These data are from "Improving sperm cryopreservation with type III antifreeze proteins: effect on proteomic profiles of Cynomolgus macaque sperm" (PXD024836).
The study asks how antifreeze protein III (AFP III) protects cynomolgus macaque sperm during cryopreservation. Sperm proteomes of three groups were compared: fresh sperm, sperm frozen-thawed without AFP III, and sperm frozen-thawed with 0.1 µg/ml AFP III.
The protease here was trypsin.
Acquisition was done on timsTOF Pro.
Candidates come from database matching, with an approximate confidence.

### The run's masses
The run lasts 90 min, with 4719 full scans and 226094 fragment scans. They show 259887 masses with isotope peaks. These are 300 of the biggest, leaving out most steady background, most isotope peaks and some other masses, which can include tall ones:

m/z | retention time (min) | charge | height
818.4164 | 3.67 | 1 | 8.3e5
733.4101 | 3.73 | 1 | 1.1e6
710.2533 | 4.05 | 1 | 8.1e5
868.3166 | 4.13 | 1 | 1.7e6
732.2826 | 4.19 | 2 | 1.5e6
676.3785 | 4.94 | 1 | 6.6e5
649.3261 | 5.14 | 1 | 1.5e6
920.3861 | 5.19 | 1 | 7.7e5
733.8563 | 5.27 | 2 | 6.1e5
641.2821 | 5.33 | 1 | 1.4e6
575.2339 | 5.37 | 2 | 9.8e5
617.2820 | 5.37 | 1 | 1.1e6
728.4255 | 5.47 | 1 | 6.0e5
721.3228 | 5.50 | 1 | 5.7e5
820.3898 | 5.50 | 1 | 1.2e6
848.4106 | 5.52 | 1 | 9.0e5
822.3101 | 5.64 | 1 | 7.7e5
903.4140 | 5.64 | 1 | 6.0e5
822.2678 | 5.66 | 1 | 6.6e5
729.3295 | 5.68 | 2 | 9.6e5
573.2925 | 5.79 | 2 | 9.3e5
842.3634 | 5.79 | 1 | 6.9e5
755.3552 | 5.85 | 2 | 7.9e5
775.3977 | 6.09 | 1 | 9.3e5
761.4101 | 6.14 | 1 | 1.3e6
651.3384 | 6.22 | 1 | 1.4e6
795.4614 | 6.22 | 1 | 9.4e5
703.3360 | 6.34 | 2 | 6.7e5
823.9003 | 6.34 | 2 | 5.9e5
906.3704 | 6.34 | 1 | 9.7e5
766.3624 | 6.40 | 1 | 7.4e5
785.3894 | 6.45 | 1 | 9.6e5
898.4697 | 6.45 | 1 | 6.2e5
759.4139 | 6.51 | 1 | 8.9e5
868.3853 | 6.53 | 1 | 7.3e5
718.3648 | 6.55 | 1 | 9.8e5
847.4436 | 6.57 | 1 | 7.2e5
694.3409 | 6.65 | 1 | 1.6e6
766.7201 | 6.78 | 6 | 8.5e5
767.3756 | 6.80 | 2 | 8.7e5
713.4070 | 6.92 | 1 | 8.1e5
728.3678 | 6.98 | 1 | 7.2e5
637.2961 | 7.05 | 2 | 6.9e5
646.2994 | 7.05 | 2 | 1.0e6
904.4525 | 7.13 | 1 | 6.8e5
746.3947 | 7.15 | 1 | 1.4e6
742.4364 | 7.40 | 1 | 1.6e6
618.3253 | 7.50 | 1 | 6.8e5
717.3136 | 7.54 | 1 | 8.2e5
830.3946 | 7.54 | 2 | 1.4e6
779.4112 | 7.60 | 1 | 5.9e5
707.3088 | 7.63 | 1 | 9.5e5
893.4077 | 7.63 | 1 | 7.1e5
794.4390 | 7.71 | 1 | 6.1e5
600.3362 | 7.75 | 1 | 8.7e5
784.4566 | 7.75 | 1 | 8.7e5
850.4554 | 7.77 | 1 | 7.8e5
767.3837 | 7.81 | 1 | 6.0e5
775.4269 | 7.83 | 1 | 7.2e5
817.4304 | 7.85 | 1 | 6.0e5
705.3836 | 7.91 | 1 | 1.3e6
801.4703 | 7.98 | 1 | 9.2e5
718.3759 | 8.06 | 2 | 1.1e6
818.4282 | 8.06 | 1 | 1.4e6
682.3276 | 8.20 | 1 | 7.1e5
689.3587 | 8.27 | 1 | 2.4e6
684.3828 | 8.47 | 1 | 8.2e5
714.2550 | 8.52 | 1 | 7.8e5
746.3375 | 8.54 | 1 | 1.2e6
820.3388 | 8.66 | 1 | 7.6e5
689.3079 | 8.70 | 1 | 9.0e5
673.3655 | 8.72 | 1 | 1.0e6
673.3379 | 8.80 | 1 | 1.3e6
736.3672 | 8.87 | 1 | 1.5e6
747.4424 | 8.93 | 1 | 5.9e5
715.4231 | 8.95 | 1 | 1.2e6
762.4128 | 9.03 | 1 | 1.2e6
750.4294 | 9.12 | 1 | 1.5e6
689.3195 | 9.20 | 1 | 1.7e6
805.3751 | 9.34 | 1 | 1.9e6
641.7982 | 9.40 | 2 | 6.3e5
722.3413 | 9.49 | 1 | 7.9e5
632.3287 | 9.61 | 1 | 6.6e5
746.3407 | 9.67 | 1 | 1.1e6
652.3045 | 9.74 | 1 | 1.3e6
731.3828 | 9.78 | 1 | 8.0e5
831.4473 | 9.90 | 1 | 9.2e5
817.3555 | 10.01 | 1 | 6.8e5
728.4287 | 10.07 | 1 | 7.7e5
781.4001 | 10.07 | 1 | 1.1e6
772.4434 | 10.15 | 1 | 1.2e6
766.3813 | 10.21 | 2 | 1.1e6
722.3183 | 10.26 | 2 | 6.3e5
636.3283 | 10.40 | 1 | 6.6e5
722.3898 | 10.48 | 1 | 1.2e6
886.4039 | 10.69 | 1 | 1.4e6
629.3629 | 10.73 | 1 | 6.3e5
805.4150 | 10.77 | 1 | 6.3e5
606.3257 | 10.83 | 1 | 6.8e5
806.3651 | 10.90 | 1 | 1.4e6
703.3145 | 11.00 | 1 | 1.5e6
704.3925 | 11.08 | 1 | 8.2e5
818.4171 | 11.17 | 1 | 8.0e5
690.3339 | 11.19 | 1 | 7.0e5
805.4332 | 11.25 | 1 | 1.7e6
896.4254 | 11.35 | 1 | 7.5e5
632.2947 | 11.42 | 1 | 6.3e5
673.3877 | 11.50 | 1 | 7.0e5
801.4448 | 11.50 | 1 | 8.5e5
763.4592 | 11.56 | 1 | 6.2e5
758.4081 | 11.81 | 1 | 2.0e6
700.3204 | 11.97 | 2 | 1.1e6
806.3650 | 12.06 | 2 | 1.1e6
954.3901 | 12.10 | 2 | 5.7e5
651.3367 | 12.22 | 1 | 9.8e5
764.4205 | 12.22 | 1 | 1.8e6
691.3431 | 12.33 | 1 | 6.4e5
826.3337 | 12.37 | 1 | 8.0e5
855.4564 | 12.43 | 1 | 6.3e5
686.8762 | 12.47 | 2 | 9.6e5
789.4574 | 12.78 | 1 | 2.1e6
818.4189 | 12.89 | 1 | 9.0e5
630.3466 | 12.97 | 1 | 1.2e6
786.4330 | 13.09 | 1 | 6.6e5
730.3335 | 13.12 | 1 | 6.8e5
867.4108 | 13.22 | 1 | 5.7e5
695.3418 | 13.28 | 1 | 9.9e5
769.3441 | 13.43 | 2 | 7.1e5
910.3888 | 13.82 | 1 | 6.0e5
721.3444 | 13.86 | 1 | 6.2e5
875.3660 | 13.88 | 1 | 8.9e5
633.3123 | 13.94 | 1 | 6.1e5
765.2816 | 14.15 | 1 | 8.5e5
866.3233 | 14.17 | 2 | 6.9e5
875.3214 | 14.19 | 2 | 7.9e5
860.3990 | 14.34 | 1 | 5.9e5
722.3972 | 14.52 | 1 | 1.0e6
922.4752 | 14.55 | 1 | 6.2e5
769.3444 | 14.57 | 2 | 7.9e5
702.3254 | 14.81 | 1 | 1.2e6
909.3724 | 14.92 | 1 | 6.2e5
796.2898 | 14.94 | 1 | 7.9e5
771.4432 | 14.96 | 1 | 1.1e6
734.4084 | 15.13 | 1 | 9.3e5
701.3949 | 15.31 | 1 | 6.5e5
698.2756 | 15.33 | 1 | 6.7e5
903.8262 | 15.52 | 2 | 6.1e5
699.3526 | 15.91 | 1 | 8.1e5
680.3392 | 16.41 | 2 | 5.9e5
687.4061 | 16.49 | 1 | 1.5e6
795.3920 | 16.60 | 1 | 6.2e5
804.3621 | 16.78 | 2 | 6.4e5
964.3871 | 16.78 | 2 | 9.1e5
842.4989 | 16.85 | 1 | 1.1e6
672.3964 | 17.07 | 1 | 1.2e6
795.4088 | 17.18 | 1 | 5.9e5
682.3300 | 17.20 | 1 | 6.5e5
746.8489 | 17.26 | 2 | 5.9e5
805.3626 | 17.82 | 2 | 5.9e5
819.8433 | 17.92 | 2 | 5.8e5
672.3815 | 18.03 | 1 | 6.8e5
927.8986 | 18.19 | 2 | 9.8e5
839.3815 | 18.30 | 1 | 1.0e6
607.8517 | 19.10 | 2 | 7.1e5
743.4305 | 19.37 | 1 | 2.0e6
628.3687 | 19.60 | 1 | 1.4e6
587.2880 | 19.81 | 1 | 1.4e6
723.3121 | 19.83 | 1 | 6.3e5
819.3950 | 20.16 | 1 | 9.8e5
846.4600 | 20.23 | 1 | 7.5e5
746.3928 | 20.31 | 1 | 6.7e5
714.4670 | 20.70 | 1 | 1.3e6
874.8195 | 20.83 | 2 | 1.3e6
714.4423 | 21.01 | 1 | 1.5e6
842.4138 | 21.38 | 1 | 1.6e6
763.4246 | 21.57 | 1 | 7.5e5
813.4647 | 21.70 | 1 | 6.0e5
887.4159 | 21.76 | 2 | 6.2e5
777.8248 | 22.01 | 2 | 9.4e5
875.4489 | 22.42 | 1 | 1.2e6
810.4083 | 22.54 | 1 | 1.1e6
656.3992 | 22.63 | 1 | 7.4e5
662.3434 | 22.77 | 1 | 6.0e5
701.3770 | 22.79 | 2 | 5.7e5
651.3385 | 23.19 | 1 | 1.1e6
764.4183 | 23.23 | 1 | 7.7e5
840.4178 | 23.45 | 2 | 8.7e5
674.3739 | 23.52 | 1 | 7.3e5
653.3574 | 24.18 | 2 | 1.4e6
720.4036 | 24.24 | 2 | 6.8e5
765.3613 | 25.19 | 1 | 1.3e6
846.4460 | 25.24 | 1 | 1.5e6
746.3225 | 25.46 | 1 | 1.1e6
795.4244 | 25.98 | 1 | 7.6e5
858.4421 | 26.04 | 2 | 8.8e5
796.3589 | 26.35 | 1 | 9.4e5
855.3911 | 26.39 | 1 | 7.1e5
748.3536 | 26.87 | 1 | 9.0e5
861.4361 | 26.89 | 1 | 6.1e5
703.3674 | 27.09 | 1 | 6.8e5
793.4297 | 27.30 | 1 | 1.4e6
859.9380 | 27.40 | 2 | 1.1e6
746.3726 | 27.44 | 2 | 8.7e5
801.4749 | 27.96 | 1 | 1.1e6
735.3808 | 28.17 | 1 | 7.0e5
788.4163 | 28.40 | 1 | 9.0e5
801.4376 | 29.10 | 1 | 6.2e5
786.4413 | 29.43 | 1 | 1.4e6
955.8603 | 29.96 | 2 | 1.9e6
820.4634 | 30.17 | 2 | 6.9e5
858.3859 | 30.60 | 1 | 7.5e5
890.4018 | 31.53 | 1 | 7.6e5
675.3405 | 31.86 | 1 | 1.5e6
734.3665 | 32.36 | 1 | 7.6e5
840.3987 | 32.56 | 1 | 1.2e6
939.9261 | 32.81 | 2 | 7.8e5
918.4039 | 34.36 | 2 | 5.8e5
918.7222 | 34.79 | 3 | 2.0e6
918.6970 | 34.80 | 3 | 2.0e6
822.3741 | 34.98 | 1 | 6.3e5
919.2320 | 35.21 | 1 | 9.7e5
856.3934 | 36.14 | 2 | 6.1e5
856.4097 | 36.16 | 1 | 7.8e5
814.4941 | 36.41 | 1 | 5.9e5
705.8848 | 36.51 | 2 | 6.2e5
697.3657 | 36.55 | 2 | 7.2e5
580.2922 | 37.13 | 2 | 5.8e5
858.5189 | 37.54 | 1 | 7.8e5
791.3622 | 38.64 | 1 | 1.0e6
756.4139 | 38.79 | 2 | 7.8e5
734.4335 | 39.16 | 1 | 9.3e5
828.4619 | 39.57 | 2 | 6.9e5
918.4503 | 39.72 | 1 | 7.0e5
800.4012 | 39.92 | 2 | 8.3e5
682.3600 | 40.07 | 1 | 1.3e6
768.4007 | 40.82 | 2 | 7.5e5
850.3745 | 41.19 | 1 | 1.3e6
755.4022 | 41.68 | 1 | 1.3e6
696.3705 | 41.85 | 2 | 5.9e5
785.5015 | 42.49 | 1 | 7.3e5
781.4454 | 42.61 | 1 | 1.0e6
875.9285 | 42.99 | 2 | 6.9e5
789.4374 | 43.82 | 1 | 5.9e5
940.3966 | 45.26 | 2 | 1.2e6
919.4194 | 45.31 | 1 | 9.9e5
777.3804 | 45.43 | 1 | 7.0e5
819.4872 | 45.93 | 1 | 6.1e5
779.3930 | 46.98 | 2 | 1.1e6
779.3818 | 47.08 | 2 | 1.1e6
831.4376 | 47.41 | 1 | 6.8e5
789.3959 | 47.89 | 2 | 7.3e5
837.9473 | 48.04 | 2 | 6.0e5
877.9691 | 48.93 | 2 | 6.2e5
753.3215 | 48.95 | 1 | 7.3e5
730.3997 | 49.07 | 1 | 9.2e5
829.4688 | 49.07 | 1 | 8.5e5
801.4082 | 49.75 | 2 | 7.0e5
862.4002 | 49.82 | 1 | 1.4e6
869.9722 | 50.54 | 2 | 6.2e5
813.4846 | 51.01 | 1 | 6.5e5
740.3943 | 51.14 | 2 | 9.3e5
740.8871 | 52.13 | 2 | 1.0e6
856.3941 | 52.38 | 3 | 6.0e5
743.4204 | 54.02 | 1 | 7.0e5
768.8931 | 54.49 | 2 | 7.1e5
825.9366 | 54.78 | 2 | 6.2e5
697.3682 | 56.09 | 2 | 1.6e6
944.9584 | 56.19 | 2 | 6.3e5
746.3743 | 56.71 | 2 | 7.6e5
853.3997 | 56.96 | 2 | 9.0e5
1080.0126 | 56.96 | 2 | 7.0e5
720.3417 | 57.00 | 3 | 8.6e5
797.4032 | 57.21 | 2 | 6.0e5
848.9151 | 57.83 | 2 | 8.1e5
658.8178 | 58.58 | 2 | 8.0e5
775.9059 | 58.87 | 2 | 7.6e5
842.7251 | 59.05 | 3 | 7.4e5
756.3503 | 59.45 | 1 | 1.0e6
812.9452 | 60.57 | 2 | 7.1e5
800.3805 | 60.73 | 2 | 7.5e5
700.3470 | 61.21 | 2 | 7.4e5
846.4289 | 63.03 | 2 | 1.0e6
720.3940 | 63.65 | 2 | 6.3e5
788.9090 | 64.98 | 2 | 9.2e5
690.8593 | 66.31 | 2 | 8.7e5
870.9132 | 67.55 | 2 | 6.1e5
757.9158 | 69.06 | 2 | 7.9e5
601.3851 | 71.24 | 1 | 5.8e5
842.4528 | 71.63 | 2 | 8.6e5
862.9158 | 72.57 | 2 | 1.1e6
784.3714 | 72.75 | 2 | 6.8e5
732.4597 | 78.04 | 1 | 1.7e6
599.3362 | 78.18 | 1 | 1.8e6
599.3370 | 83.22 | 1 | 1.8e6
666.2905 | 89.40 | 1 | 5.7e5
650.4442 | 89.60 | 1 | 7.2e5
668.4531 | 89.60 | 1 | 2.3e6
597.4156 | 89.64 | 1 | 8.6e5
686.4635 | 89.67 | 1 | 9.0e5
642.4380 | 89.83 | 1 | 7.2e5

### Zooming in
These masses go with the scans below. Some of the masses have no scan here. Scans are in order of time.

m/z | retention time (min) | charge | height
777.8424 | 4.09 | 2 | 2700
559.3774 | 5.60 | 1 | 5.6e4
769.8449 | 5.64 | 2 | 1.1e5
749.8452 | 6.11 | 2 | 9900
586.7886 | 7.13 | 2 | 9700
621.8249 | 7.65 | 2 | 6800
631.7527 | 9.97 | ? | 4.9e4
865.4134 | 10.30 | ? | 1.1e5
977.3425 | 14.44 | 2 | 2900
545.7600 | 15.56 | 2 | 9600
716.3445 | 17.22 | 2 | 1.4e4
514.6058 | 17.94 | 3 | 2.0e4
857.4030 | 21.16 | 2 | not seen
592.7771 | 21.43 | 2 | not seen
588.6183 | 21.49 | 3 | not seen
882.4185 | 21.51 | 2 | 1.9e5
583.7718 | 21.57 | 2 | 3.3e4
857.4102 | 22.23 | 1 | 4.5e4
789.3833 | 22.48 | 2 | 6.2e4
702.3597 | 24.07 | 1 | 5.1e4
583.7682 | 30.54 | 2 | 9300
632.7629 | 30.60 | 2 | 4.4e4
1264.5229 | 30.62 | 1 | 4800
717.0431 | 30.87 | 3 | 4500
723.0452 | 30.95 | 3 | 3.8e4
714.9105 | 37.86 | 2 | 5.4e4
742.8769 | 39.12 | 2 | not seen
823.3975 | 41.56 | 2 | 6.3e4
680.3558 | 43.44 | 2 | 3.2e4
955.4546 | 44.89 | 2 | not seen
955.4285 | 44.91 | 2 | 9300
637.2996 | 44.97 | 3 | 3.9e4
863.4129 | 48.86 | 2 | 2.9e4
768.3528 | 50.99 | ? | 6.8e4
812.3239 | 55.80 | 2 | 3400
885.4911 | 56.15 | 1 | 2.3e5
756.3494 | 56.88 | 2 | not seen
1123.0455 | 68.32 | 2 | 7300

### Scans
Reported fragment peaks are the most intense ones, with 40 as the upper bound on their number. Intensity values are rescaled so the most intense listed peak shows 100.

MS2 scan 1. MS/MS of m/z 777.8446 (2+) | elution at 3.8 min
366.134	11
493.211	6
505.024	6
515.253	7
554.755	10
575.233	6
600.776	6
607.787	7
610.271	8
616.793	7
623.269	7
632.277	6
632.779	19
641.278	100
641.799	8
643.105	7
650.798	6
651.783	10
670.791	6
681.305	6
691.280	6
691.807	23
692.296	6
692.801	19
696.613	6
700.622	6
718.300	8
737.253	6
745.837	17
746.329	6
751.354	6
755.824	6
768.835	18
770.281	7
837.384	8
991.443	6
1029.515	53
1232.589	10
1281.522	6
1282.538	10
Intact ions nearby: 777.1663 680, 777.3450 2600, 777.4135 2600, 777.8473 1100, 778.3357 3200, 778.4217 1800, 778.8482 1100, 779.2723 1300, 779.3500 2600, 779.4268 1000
Ions assigned: {"837.384": "y8", "641.278": "y12(2+)", "691.807": "y13(2+) +T", "718.300": "b7", "632.277": "y6-NH3", "632.779": "y12-NH3(2+)", "768.835": "precursor-H2O(2+)"}
Candidates:
1. TATPEAM[Oxidation]STSGDKDK, tentative, 60%

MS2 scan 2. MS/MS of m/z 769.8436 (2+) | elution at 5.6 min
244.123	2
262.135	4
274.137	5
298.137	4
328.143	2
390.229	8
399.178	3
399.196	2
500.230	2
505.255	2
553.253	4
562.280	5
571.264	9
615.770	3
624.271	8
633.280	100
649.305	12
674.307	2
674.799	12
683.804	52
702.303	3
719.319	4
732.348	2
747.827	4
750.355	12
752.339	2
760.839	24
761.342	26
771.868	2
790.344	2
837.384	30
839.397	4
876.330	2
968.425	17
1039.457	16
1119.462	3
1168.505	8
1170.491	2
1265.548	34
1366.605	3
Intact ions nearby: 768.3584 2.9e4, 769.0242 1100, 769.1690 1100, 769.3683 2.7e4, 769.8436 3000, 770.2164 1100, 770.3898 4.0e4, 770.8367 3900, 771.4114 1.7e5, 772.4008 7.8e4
Ions assigned: {"262.135": "y2 +DK", "390.229": "y3 +K", "505.255": "y4 +D", "562.280": "y5 +G", "649.305": "y6 +S", "750.355": "y7 +T", "837.384": "y8 +S", "968.425": "y9 +M", "1039.457": "y10 +A", "1168.505": "y11 +E", "1265.548": "y12 +P", "633.280": "y12(2+)", "1366.605": "y13 +T", "683.804": "y13(2+)", "719.319": "y14(2+) +A", "274.137": "b3 +TAT", "500.230": "b5 +PE", "571.264": "b6 +A", "702.303": "b7 +M", "244.123": "y2-H2O", "732.348": "y7-H2O", "624.271": "y12-H2O(2+)", "674.799": "y13-H2O(2+)", "553.253": "b6-H2O", "674.307": "a7", "760.839": "precursor-H2O(2+)", "761.342": "precursor-NH3(2+)", "298.137": "internal PEA"}
Candidates:
1. TATPEAMSTSGDKDK, firm, 99%

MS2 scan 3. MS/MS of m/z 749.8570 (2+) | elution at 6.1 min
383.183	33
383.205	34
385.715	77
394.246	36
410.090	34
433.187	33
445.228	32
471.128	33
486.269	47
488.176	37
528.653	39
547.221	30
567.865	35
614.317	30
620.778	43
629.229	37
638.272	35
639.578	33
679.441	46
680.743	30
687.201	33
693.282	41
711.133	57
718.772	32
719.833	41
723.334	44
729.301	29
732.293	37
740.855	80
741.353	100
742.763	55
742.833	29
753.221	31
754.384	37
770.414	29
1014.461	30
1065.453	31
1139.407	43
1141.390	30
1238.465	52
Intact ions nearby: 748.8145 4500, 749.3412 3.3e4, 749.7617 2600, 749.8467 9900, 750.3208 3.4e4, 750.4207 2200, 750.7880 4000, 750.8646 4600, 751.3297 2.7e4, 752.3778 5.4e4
Ions assigned: nothing assigned
Candidates: no peptide assigned

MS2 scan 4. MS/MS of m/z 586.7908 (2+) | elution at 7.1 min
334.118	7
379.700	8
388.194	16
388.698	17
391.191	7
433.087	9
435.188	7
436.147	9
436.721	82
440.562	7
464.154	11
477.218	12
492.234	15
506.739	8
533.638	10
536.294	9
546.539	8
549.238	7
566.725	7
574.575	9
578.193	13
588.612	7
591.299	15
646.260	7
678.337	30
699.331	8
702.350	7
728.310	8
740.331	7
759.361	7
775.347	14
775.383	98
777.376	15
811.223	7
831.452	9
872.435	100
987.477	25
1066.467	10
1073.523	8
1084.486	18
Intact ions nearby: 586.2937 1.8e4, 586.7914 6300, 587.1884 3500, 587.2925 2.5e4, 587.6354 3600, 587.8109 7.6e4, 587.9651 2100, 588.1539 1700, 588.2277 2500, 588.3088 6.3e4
Ions assigned: {"391.191": "y3 +SER", "492.234": "y4 +T", "591.299": "y5 +V", "678.337": "y6 +S", "775.383": "y7 +P", "388.194": "y7(2+)", "872.435": "y8 +P", "436.721": "y8(2+)", "1073.523": "y10 +SN"}
Candidates:
1. VSNPPSVTSER, firm, 99%

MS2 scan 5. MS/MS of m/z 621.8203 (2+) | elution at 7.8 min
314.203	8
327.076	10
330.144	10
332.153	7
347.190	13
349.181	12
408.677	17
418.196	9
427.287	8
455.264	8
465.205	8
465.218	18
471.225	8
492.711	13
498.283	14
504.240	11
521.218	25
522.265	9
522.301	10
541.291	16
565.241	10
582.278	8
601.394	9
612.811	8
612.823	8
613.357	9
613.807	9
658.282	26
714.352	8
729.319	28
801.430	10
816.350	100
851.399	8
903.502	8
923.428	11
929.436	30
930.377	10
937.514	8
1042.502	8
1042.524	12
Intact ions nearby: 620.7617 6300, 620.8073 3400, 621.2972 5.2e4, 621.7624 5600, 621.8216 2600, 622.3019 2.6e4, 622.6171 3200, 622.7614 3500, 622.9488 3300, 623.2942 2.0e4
Ions assigned: {"349.181": "y3 +SSR", "521.218": "y5 +GN[Deamidated]", "658.282": "y6 +H", "729.319": "y7 +A", "816.350": "y8 +S", "408.677": "y8(2+)", "929.436": "y9 +I", "465.218": "y9(2+)", "1042.524": "y10 +L", "314.203": "b3 +TVL", "427.287": "b4 +I", "332.153": "y3-NH3", "612.823": "precursor-H2O(2+)"}
Candidates:
1. TVLISAHGN[Deamidated]SSR, firm, 98%

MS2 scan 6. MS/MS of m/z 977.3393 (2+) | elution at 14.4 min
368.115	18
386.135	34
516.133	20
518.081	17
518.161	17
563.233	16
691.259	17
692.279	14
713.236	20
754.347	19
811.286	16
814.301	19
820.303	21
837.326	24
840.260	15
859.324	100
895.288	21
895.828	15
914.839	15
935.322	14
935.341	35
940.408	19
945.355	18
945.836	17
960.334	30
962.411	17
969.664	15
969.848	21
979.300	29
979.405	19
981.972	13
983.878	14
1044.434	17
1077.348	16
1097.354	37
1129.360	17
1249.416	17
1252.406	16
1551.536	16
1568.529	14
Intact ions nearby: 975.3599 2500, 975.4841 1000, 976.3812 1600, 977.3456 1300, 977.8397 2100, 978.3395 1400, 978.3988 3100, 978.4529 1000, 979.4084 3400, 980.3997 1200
Ions assigned: {"386.135": "y3 +GYM[Oxidation]", "859.324": "y8", "691.259": "b6", "820.303": "b7 +E", "935.341": "b8 +D", "1249.416": "b11 +C[Carbamidomethyl]PG", "1568.529": "b14 +STM", "1077.348": "b9-H2O", "1551.536": "b14-NH3"}
Candidates:
1. GKDTC[Carbamidomethyl]EEDC[Carbamidomethyl]PGSTMGYM[Oxidation], fair, 70%
2. GKDTC[Carbamidomethyl]EEDC[Carbamidomethyl]PGSTM[Oxidation]GYM, speculative, 15%
The fragments leave the site open.

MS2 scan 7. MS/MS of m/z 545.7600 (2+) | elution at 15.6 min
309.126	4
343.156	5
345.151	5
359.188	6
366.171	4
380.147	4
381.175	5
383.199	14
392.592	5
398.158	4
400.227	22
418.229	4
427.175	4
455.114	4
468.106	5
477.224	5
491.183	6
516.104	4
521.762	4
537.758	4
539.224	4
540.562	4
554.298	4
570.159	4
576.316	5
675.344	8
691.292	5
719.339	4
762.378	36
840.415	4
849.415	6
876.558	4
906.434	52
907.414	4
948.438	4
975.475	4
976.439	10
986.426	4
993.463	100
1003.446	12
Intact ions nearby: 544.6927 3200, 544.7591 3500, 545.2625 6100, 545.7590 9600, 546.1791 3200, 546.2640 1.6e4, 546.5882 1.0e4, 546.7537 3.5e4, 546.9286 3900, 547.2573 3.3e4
Ions assigned: {"400.227": "y3 +PQR", "675.344": "y5 +QF", "762.378": "y6 +S", "849.415": "y7 +S", "906.434": "y8 +G", "993.463": "y9 +S", "691.292": "b7", "383.199": "y3-NH3", "976.439": "y9-NH3", "398.158": "b5-H2O"}
Candidates:
1. PSGSSQFPQR, firm, 99%

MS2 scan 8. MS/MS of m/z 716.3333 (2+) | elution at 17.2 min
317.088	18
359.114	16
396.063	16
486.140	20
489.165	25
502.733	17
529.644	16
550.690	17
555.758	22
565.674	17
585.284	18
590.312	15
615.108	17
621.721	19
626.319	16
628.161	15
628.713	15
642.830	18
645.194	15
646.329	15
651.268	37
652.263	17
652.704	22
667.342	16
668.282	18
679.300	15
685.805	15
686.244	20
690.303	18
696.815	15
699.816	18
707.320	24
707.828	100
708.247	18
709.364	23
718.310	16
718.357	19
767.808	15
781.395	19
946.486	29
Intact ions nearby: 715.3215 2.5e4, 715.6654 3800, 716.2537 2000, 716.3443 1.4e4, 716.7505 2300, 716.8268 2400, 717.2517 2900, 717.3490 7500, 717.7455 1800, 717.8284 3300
Ions assigned: nothing assigned
Candidates: no peptide assigned

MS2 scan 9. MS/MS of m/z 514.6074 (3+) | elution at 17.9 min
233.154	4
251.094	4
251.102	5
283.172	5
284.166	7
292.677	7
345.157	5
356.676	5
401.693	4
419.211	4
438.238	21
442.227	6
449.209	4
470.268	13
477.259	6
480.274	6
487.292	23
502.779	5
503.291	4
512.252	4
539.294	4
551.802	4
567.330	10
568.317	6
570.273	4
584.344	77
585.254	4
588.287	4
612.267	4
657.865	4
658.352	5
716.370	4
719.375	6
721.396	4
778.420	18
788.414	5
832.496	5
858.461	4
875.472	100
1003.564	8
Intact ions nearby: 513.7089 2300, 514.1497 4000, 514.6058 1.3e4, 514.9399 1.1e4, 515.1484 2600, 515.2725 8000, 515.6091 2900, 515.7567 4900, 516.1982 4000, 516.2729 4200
Ions assigned: {"487.292": "y4", "584.344": "y5 +P", "292.677": "y5(2+)", "721.396": "y6 +H", "778.420": "y7 +G", "875.472": "y8 +P", "438.238": "y8(2+)", "1003.564": "y9 +K", "470.268": "y4-NH3", "284.166": "y5-NH3(2+)", "283.172": "internal KPG"}
Candidates:
1. IDYFKPGHPQALR, good, 90%

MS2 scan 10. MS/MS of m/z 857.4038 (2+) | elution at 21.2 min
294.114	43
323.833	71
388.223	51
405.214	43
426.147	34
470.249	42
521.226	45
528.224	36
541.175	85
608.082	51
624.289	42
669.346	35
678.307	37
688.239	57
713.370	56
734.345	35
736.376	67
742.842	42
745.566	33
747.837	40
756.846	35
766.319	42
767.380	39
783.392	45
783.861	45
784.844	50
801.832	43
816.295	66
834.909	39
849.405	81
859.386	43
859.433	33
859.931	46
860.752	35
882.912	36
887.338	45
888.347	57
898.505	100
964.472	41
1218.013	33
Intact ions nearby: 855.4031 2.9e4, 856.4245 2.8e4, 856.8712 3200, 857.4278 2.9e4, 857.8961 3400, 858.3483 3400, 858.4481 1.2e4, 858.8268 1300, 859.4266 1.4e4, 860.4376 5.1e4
Ions assigned: {"898.505": "y8", "713.370": "y12(2+)", "426.147": "b3 +C[Carbamidomethyl]QH", "541.175": "b4 +D", "688.239": "b5 +F", "816.295": "b6 +Q", "887.338": "b7 +A", "678.307": "b11-H2O(2+)"}
Candidates:
1. C[Carbamidomethyl]QHDFQAPYLLHGK, fair, 75%

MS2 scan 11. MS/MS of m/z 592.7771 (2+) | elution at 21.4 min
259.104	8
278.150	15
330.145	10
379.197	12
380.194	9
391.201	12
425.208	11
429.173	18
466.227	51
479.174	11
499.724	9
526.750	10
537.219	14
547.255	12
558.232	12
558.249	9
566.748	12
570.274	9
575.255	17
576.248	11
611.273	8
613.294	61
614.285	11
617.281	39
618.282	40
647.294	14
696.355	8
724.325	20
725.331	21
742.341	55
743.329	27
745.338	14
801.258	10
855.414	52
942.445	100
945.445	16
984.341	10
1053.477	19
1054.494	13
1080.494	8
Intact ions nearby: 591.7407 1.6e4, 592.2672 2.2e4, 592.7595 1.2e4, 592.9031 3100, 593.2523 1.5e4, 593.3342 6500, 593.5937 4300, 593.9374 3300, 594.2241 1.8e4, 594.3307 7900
Ions assigned: {"278.150": "y2 +MK", "379.197": "y3 +T", "466.227": "y4 +S", "613.294": "y5 +F", "742.341": "y6 +E", "855.414": "y7 +L", "942.445": "y8 +S", "330.145": "b3 +NQS", "724.325": "y6-H2O", "1053.477": "y9-NH3", "526.750": "y9-H2O(2+)", "425.208": "b4-H2O"}
Candidates:
1. NQSLEFSTMK, firm, 99%

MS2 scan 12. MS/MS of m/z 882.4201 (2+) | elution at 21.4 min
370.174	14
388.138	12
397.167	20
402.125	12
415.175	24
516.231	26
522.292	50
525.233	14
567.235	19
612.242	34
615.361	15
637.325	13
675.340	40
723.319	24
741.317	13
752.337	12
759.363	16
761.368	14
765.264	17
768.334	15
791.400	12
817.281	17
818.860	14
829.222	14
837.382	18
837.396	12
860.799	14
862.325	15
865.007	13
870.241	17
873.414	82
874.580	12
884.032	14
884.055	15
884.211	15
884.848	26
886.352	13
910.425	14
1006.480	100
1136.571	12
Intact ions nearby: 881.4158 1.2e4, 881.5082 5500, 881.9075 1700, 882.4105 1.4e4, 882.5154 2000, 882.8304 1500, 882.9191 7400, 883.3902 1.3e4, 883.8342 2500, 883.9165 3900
Ions assigned: {"522.292": "y4", "637.325": "y5 +D", "1006.480": "y9", "675.340": "y12(2+) +TNK", "761.368": "y14(2+) +GD", "415.175": "b4", "516.231": "b5 +T", "397.167": "b4-H2O", "837.396": "b8-H2O", "873.414": "precursor-H2O(2+)"}
Candidates:
1. EIGDTNKPGNTDFSIR, good, 90%

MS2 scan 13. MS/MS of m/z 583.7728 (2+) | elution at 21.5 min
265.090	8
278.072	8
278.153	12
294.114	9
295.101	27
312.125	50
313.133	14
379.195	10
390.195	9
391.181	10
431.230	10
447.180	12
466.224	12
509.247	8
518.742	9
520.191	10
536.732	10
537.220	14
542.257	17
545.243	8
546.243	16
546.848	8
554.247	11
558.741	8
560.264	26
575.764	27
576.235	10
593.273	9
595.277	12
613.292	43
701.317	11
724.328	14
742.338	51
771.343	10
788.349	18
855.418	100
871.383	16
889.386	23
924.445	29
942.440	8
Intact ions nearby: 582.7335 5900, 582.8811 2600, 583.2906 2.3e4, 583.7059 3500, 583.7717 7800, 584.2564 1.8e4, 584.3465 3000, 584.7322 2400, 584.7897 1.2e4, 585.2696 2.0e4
Compared with scan 11, this peptide measures about 18.01 Da lighter. The peaks in common include scan 11's y2, y3, y4, y5, y6 and y7. Moved by the same mass: that scan's y8 to 924.445.
Ions assigned: {"278.153": "y2 +MK", "379.195": "y3 +T", "466.224": "y4 +S", "613.292": "y5 +F", "742.338": "y6 +E", "855.418": "y7 +L", "924.445": "y8 +S[Dehydrated]", "312.125": "b3 +NQS[Dehydrated]", "554.247": "b5 +LE", "701.317": "b6 +F", "788.349": "b7 +S", "889.386": "b8 +T", "595.277": "y5-H2O", "724.328": "y6-H2O", "294.114": "b3-H2O", "295.101": "b3-NH3", "537.220": "b5-NH3", "871.383": "b8-H2O", "390.195": "internal LEF"}
Candidates:
1. NQS[Dehydrated]LEFSTMK, good, 85%

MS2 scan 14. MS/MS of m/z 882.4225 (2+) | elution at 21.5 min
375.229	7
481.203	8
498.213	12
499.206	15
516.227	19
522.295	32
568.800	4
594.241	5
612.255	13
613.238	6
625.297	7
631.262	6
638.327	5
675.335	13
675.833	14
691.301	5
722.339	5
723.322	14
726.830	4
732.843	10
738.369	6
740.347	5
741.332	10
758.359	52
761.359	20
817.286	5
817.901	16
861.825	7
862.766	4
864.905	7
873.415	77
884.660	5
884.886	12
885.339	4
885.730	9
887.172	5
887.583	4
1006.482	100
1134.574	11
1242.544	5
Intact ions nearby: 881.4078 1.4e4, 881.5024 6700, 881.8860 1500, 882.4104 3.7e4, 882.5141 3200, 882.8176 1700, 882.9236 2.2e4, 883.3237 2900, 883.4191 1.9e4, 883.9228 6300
The same precursor as scan 12 and at about the same time. Shared peaks include that scan's b5, y4, y9, y12(2+) and y14(2+).
Ions assigned: {"375.229": "y3 +SIR", "522.295": "y4 +F", "738.369": "y6 +TD", "1006.482": "y9 +PGN", "1134.574": "y10 +K", "675.335": "y12(2+) +TN", "732.843": "y13(2+) +D", "761.359": "y14(2+) +G", "817.901": "y15(2+) +I", "516.227": "b5", "758.359": "b7 +NK", "1242.544": "b12", "498.213": "b5-H2O", "612.255": "b6-H2O", "613.238": "b6-NH3", "740.347": "b7-H2O", "741.332": "b7-NH3", "873.415": "precursor-H2O(2+)", "675.833": "y12(2+) isotope"}
Candidates:
1. EIGDTNKPGNTDFSIR, firm, 99%

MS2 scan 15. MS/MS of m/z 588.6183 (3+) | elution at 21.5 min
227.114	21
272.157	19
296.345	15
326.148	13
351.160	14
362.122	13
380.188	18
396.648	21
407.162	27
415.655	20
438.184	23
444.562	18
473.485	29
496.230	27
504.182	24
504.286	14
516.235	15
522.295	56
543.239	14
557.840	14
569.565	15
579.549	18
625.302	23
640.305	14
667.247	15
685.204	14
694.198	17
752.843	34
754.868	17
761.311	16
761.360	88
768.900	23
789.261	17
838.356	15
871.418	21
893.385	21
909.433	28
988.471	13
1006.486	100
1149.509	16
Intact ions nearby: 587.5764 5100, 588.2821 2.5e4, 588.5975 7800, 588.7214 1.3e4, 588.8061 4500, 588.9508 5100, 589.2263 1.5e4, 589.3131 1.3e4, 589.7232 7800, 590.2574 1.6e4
Same neutral mass as scan 14, at another charge and at about the same time. Recurring here: that scan's y4, y9 and y14(2+).
Ions assigned: {"522.295": "y4", "909.433": "y8", "1006.486": "y9 +P", "761.360": "y14(2+)", "504.286": "y4-H2O", "988.471": "y9-H2O", "752.843": "y14-NH3(2+)", "272.157": "a3"}
Candidates:
1. EIGDTNKPGNTDFSIR, good, 90%

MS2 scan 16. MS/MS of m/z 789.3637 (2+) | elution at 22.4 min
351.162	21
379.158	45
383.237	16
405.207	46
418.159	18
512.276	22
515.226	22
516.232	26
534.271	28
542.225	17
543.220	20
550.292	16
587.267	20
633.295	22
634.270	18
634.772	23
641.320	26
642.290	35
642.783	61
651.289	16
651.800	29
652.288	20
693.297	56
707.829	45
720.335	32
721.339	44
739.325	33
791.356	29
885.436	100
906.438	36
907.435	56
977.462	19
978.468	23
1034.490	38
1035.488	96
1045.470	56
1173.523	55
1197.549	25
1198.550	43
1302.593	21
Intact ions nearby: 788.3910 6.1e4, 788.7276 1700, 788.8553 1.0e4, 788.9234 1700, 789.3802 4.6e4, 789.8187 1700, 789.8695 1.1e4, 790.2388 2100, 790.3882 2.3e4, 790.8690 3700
Ions assigned: {"383.237": "y3 +HVK", "512.276": "y4 +E", "641.320": "y5 +E", "885.436": "y7 +PF", "1045.470": "y8 +C[Carbamidomethyl]", "1173.523": "y9 +Q", "587.267": "y9(2+)", "651.289": "y10(2+) +Q", "707.829": "y11(2+) +L", "405.207": "b3 +YLQ", "693.297": "b5 +QC[Carbamidomethyl]", "642.290": "y10-H2O(2+)", "642.783": "y10-NH3(2+)", "516.232": "b4-NH3"}
Candidates:
1. YLQQC[Carbamidomethyl]PFEEHVK, firm, 99%

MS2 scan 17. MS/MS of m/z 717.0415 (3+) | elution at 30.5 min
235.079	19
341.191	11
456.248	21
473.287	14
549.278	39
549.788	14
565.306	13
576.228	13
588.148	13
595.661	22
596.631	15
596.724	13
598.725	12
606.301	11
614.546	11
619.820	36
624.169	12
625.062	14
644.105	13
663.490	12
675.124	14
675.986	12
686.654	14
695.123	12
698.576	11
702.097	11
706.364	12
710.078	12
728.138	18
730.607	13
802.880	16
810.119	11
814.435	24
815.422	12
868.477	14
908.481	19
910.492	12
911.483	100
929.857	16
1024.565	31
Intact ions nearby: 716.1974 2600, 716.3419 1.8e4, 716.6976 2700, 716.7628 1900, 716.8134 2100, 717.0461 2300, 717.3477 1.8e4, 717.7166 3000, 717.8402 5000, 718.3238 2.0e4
Ions assigned: {"814.435": "y7", "911.483": "y8 +P", "456.248": "y8(2+)", "1024.565": "y9 +L", "908.481": "y15(2+)", "235.079": "b2 +D[Dehydrated]H", "619.820": "b10(2+)"}
Candidates:
1. D[Dehydrated]HVYLQLHHLPPEQLATR, tentative, 40%

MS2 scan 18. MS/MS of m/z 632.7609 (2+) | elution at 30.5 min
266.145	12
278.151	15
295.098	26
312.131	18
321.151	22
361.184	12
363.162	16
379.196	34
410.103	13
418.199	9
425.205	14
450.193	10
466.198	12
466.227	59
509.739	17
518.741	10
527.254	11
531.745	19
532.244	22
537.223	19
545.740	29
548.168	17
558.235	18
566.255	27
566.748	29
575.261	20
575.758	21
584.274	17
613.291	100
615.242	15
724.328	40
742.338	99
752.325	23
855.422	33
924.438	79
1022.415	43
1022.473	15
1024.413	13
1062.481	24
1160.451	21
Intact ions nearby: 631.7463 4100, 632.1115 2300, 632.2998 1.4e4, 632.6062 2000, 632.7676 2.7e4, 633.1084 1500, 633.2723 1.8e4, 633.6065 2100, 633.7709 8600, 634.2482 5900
Against scan 11, the neutral mass is about 79.97 Da heavier. Recurring here: that scan's y2, y3, y4, y5, y6 and y7. Shifted by that mass: scan 11's b3 to 410.103, y8 to 1022.415.
Ions assigned: {"278.151": "y2 +MK", "379.196": "y3 +T", "466.227": "y4 +S", "613.291": "y5 +F", "742.338": "y6 +E", "855.422": "y7 +L", "1022.415": "y8 +S[Phospho]", "410.103": "b3 +NQS[Phospho]", "361.184": "y3-H2O", "724.328": "y6-H2O", "363.162": "y6-NH3(2+)", "924.438": "y8-H3PO4", "312.131": "b3-H3PO4", "425.205": "b4-H3PO4"}
Candidates:
1. NQS[Phospho]LEFSTMK, firm, 99%

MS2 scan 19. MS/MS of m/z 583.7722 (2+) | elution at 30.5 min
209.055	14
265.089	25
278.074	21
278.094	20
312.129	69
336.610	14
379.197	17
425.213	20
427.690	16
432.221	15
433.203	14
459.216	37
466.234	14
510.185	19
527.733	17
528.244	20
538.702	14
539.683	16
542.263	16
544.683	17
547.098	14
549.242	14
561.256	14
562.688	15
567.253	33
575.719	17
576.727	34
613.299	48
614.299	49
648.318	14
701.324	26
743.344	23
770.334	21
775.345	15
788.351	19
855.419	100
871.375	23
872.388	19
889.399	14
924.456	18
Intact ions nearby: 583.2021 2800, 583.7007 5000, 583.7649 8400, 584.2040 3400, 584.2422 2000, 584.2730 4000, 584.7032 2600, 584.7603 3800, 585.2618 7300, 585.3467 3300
Same precursor as scan 13, but 9 min later. The peaks in common include scan 13's b6, b7, b8, y3, y4, y5, y7 and y8.
Ions assigned: {"379.197": "y3 +TMK", "466.234": "y4 +S", "613.299": "y5 +F", "855.419": "y7 +LE", "924.456": "y8 +S[Dehydrated]", "312.129": "b3 +NQS[Dehydrated]", "425.213": "b4 +L", "701.324": "b6 +EF", "788.351": "b7 +S", "889.399": "b8 +T", "770.334": "b7-H2O", "872.388": "b8-NH3"}
Candidates:
1. NQS[Dehydrated]LEFSTMK, good, 85%

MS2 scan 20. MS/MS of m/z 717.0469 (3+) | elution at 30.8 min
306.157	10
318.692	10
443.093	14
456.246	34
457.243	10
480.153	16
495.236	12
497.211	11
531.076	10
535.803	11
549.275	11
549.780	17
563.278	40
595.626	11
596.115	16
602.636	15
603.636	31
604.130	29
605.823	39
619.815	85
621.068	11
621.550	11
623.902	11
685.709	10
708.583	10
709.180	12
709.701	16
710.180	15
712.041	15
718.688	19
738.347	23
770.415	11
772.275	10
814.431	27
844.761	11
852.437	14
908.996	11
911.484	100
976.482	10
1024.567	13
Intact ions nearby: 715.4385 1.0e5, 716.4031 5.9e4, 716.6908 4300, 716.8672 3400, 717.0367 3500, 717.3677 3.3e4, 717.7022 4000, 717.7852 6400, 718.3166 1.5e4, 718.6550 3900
Ions assigned: {"814.431": "y7", "911.484": "y8 +P", "456.246": "y8(2+)", "1024.567": "y9 +L", "770.415": "y13(2+)", "497.211": "b4", "738.347": "b6 +LQ", "563.278": "b9(2+) +LHH", "619.815": "b10(2+) +L"}
Candidates:
1. D[Dehydrated]HVYLQLHHLPPEQLATR, speculative, 35%

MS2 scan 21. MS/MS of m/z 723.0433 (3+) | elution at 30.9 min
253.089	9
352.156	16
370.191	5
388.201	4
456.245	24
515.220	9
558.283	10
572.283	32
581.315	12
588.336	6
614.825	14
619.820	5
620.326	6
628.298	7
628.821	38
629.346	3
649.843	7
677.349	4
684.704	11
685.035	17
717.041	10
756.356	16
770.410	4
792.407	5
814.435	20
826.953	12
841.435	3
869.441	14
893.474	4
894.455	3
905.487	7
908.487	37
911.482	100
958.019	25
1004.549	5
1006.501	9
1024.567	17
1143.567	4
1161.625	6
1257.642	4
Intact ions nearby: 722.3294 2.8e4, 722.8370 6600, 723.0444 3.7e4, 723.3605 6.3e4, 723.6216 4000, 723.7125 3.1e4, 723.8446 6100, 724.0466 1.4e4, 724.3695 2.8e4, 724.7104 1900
Ions assigned: {"588.336": "y5", "814.435": "y7 +PE", "911.482": "y8 +P", "456.245": "y8(2+)", "1024.567": "y9 +L", "1161.625": "y10 +H", "581.315": "y10(2+)", "649.843": "y11(2+) +H", "770.410": "y13(2+) +QL", "826.953": "y14(2+) +L", "908.487": "y15(2+) +Y", "958.019": "y16(2+) +V", "684.704": "y17(3+) +H", "253.089": "b2 +DH", "352.156": "b3 +V", "515.220": "b4 +Y", "628.298": "b5 +L", "756.356": "b6 +Q", "869.441": "b7 +L", "1006.501": "b8 +H", "1143.567": "b9 +H", "572.283": "b9(2+)", "628.821": "b10(2+) +L", "677.349": "b11(2+) +P", "893.474": "y8-H2O", "894.455": "y8-NH3", "619.820": "b10-H2O(2+)", "717.041": "precursor-H2O(3+)", "388.201": "internal LHH", "620.326": "b10-H2O(2+) isotope", "685.035": "y17(3+) isotope"}
Candidates:
1. DHVYLQLHHLPPEQLATR, firm, 99%

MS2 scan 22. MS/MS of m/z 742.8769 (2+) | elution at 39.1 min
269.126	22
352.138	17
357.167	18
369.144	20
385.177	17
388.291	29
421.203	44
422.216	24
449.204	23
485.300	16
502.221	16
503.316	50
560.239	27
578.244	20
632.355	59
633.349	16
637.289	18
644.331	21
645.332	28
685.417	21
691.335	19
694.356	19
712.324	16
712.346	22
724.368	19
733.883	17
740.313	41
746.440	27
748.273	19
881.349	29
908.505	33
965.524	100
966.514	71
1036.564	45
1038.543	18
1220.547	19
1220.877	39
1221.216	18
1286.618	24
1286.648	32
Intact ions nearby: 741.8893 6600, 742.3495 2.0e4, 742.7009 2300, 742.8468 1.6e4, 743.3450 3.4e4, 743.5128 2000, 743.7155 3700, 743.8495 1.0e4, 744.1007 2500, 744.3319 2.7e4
Ions assigned: {"388.291": "y3 +LKK", "503.316": "y4 +D", "632.355": "y5 +E", "908.505": "y7 +YI", "965.524": "y8 +G", "1036.564": "y9 +A", "1286.648": "y11 +SY", "694.356": "y12(2+) +T", "449.204": "b4", "740.313": "b7 +AGY", "485.300": "y4-H2O", "502.221": "b5-H2O", "421.203": "a4", "712.324": "a7", "733.883": "precursor-H2O(2+)"}
Candidates:
1. PTSYAGYIEDLKK, firm, 99%

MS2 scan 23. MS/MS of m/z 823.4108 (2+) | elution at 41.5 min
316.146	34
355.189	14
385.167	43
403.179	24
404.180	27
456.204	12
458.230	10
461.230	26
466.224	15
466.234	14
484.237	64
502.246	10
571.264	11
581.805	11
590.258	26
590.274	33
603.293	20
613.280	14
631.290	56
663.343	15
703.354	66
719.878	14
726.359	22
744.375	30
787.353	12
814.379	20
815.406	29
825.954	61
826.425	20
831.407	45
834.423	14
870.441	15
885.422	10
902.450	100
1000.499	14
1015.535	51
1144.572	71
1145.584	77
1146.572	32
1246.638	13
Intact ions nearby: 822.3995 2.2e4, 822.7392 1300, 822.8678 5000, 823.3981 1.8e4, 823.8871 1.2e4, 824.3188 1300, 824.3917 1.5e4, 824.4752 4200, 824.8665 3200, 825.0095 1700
Ions assigned: {"461.230": "y4", "590.274": "y5 +E", "703.354": "y6 +L", "831.407": "y7 +Q", "902.450": "y8 +A", "1015.535": "y9 +L", "1144.572": "y10 +E", "316.146": "b3 +SVE", "403.179": "b4 +S", "502.246": "b5 +V", "631.290": "b6 +E", "744.375": "b7 +L", "815.406": "b8 +A", "814.379": "y7-NH3", "885.422": "y8-NH3", "385.167": "b4-H2O", "484.237": "b5-H2O", "613.280": "b6-H2O", "726.359": "b7-H2O", "603.293": "a6", "1145.584": "y10 isotope"}
Candidates:
1. SVESVELAQLEENAK, firm, 99%

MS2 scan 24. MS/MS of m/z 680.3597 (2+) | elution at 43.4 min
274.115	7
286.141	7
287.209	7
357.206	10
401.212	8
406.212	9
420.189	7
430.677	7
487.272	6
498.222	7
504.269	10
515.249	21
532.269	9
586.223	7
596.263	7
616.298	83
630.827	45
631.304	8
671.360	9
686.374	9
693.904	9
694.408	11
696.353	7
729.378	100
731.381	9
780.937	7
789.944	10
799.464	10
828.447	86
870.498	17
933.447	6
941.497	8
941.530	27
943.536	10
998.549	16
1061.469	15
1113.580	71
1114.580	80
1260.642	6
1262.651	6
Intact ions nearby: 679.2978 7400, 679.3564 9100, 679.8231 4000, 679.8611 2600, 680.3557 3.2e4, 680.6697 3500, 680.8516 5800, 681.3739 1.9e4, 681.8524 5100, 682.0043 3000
Ions assigned: {"401.212": "y3 +PER", "515.249": "y4 +N", "616.298": "y5 +T", "729.378": "y6 +L", "828.447": "y7 +V", "941.530": "y8 +L", "998.549": "y9 +G", "1113.580": "y10 +N[Deamidated]", "1260.642": "y11 +F", "630.827": "y11(2+)", "532.269": "b5", "498.222": "y4-NH3", "406.212": "y7-NH3(2+)", "941.497": "b9-H2O", "671.360": "precursor-H2O(2+)", "1114.580": "y10 isotope"}
Candidates:
1. VFN[Deamidated]GLVLTNPER, firm, 99%

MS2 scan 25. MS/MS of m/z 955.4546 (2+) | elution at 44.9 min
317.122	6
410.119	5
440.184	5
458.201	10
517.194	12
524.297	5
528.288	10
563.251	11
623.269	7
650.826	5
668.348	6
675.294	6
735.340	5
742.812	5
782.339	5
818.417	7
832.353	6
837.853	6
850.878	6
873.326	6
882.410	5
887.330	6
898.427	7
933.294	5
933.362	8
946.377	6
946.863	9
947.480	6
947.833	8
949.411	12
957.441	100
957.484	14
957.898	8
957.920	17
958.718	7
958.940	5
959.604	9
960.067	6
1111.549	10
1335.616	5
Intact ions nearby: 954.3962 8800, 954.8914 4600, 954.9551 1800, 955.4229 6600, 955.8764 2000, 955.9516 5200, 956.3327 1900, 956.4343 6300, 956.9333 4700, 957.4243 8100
Ions assigned: {"528.288": "y4", "458.201": "b4", "898.427": "b8", "882.410": "b16(2+)"}
Candidates:
1. PISC[Carbamidomethyl]GHFVGPGC[Carbamidomethyl]LPHFK, fair, 70%

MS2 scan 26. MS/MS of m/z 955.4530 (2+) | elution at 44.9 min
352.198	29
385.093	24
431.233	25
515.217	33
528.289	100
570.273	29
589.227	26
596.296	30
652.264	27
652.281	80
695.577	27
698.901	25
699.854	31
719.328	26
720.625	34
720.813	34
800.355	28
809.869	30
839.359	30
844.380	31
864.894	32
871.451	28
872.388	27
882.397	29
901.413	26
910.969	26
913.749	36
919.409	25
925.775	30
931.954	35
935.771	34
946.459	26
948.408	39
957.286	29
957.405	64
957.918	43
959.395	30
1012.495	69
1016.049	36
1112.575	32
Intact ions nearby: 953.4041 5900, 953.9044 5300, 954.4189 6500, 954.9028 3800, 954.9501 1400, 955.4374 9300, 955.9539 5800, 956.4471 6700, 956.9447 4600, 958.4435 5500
Ions assigned: {"431.233": "y3 +HFK", "528.289": "y4 +P", "1012.495": "y9", "515.217": "b5", "652.281": "b6 +H", "882.397": "b16(2+)", "946.459": "precursor-H2O(2+)"}
Candidates:
1. PISC[Carbamidomethyl]GHFVGPGC[Carbamidomethyl]LPHFK, fair, 70%

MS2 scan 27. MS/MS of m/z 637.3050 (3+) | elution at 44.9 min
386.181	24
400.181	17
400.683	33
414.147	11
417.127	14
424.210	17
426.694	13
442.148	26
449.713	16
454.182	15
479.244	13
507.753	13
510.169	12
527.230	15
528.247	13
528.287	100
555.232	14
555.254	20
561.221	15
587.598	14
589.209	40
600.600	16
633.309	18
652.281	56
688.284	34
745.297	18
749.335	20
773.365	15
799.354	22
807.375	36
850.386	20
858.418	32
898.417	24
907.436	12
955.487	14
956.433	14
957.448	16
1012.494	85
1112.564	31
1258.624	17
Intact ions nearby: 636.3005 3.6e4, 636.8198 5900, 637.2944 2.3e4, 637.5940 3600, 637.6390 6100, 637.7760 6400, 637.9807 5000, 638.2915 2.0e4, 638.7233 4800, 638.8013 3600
Ions assigned: {"528.287": "y4", "858.418": "y7 +GC[Carbamidomethyl]L", "955.487": "y8 +P", "1012.494": "y9 +G", "1258.624": "y11 +FV", "850.386": "y15(2+)", "652.281": "b6", "799.354": "b7 +F", "400.181": "b7(2+)", "898.417": "b8 +V", "449.713": "b8(2+)", "555.254": "b11(2+) +GPG", "442.148": "internal SC[Carbamidomethyl]GH"}
Candidates:
1. PISC[Carbamidomethyl]GHFVGPGC[Carbamidomethyl]LPHFK, firm, 99%

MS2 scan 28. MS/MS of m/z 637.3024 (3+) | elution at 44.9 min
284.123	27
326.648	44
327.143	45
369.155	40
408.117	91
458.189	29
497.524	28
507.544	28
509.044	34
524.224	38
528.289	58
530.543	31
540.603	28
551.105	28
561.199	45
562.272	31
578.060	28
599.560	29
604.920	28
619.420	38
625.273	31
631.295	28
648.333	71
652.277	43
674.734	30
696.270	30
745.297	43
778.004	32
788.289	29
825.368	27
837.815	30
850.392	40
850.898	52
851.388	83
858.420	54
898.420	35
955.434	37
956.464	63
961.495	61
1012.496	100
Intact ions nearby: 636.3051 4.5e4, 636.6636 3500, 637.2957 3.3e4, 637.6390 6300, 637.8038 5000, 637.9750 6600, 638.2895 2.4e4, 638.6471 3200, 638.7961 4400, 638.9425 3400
Same precursor as scan 27 and at about the same time. Recurring here: scan 27's b6, b8, y4, y7, y9 and y15(2+).
Ions assigned: {"528.289": "y4", "858.420": "y7 +GC[Carbamidomethyl]L", "1012.496": "y9 +GP", "850.392": "y15(2+)", "652.277": "b6", "326.648": "b6(2+)", "898.420": "b8 +FV", "955.434": "b9 +G", "631.295": "precursor-H2O(3+)", "850.898": "y15(2+) isotope"}
Candidates:
1. PISC[Carbamidomethyl]GHFVGPGC[Carbamidomethyl]LPHFK, good, 90%

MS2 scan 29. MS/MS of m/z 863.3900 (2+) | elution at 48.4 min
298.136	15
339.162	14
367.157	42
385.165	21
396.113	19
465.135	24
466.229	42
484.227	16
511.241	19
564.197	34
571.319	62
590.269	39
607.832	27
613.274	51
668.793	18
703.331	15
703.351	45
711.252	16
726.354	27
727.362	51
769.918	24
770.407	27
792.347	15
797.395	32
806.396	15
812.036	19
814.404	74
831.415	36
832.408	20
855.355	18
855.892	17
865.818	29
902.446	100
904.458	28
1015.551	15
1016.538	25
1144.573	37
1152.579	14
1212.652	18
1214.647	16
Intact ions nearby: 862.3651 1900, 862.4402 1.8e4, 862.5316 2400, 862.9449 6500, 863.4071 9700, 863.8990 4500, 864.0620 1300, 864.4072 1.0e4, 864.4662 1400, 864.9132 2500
Compared with scan 23, the neutral mass is about 79.96 Da heavier. Shared peaks include scan 23's y5, y6, y7, y8, y9 and y10. Shifted by that mass: scan 23's b3 to 396.113, b6 to 711.252.
Ions assigned: {"590.269": "y5", "703.351": "y6 +L", "831.415": "y7 +Q", "902.446": "y8 +A", "1015.551": "y9 +L", "1144.573": "y10 +E", "396.113": "b3 +S[Phospho]VE", "711.252": "b6 +SVE", "298.136": "b3-H3PO4", "385.165": "b4-H3PO4", "465.135": "b4-H2O", "484.227": "b5-H3PO4", "564.197": "b5-H2O", "613.274": "b6-H3PO4", "726.354": "b7-H3PO4", "797.395": "b8-H3PO4", "814.404": "precursor-H3PO4(2+)"}
Candidates:
1. S[Phospho]VESVELAQLEENAK, good, 95%

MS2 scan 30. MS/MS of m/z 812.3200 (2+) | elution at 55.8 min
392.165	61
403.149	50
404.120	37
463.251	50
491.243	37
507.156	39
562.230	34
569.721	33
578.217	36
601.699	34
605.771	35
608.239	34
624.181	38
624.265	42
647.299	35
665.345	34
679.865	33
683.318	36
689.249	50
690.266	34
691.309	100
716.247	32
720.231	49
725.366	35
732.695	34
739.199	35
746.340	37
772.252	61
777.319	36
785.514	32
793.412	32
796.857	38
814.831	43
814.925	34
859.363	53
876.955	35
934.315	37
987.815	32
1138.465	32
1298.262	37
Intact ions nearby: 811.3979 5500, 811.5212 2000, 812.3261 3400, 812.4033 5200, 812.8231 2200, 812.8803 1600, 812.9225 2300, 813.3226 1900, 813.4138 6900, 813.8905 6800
Ions assigned: {"624.265": "y5", "491.243": "b4", "691.309": "b6-H2O"}
Candidates:
1. LDYVSMMC[Carbamidomethyl]NEQAY, tentative, 60%

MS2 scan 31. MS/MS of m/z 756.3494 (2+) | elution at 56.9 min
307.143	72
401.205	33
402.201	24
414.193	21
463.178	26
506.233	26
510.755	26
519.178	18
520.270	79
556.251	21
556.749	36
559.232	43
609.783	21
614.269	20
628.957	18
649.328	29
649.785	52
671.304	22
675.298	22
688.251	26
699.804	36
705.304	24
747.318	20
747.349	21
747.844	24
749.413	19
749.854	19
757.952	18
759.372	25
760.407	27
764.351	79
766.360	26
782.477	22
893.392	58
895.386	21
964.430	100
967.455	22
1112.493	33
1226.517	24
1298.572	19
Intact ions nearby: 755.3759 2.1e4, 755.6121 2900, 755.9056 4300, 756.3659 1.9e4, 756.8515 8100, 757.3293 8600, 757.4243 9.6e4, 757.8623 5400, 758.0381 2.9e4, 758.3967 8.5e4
Ions assigned: {"307.143": "y2 +C[Carbamidomethyl]K", "649.328": "y5 +KDV", "764.351": "y6 +D", "893.392": "y7 +E", "964.430": "y8 +A", "556.251": "y9(2+) +F", "1226.517": "y10 +D", "699.804": "y12(2+) +TA", "401.205": "b4", "747.318": "y6-NH3", "747.349": "precursor-H2O(2+)", "747.844": "precursor-NH3(2+)", "463.178": "internal DFAE"}
Candidates:
1. LTADFAEDKDVC[Carbamidomethyl]K, firm, 99%

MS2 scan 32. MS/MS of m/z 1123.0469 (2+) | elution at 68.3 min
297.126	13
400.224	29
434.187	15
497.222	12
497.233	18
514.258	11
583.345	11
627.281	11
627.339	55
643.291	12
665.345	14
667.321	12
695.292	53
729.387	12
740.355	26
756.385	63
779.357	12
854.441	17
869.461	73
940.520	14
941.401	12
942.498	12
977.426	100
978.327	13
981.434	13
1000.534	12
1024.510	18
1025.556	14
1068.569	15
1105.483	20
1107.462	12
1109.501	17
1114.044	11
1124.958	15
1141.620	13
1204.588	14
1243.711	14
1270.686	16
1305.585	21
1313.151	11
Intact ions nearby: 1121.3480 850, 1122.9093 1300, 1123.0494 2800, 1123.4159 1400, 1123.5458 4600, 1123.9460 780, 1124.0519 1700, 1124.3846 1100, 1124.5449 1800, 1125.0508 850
Ions assigned: nothing assigned
Candidates: no reliable match

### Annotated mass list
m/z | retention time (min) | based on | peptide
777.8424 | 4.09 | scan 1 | TATPEAM[Oxidation]STSGDKDK (uncertain)
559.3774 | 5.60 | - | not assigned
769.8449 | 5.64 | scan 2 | TATPEAMSTSGDKDK
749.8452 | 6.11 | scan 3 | not assigned
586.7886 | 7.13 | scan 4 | VSNPPSVTSER
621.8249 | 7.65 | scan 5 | TVLISAHGN[Deamidated]SSR
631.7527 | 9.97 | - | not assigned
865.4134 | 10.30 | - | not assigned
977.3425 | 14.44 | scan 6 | GKDTC[Carbamidomethyl]EEDC[Carbamidomethyl]PGSTMGYM[Oxidation] (site uncertain)
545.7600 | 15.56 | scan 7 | PSGSSQFPQR
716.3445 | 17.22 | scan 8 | not assigned
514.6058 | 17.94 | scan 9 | IDYFKPGHPQALR
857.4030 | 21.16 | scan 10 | C[Carbamidomethyl]QHDFQAPYLLHGK (uncertain)
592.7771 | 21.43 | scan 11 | NQSLEFSTMK
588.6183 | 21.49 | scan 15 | EIGDTNKPGNTDFSIR
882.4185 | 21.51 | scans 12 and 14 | EIGDTNKPGNTDFSIR
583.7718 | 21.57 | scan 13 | NQS[Dehydrated]LEFSTMK
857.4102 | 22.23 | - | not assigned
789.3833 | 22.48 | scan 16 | YLQQC[Carbamidomethyl]PFEEHVK
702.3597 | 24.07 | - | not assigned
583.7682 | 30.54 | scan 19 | NQS[Dehydrated]LEFSTMK
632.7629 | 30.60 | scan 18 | NQS[Phospho]LEFSTMK
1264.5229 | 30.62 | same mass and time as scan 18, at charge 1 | NQS[Phospho]LEFSTMK
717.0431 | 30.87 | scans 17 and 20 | D[Dehydrated]HVYLQLHHLPPEQLATR (only a guess)
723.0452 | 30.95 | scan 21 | DHVYLQLHHLPPEQLATR
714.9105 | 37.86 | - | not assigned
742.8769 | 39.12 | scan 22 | PTSYAGYIEDLKK
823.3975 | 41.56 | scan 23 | SVESVELAQLEENAK
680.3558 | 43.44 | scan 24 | VFN[Deamidated]GLVLTNPER
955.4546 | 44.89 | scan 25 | PISC[Carbamidomethyl]GHFVGPGC[Carbamidomethyl]LPHFK (uncertain)
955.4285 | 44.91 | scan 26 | PISC[Carbamidomethyl]GHFVGPGC[Carbamidomethyl]LPHFK (uncertain)
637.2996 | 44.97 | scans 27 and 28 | PISC[Carbamidomethyl]GHFVGPGC[Carbamidomethyl]LPHFK
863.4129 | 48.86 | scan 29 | S[Phospho]VESVELAQLEENAK
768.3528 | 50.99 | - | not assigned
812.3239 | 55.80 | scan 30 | LDYVSMMC[Carbamidomethyl]NEQAY (uncertain)
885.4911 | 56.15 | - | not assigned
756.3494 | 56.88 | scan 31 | LTADFAEDKDVC[Carbamidomethyl]K
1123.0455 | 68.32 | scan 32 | not assigned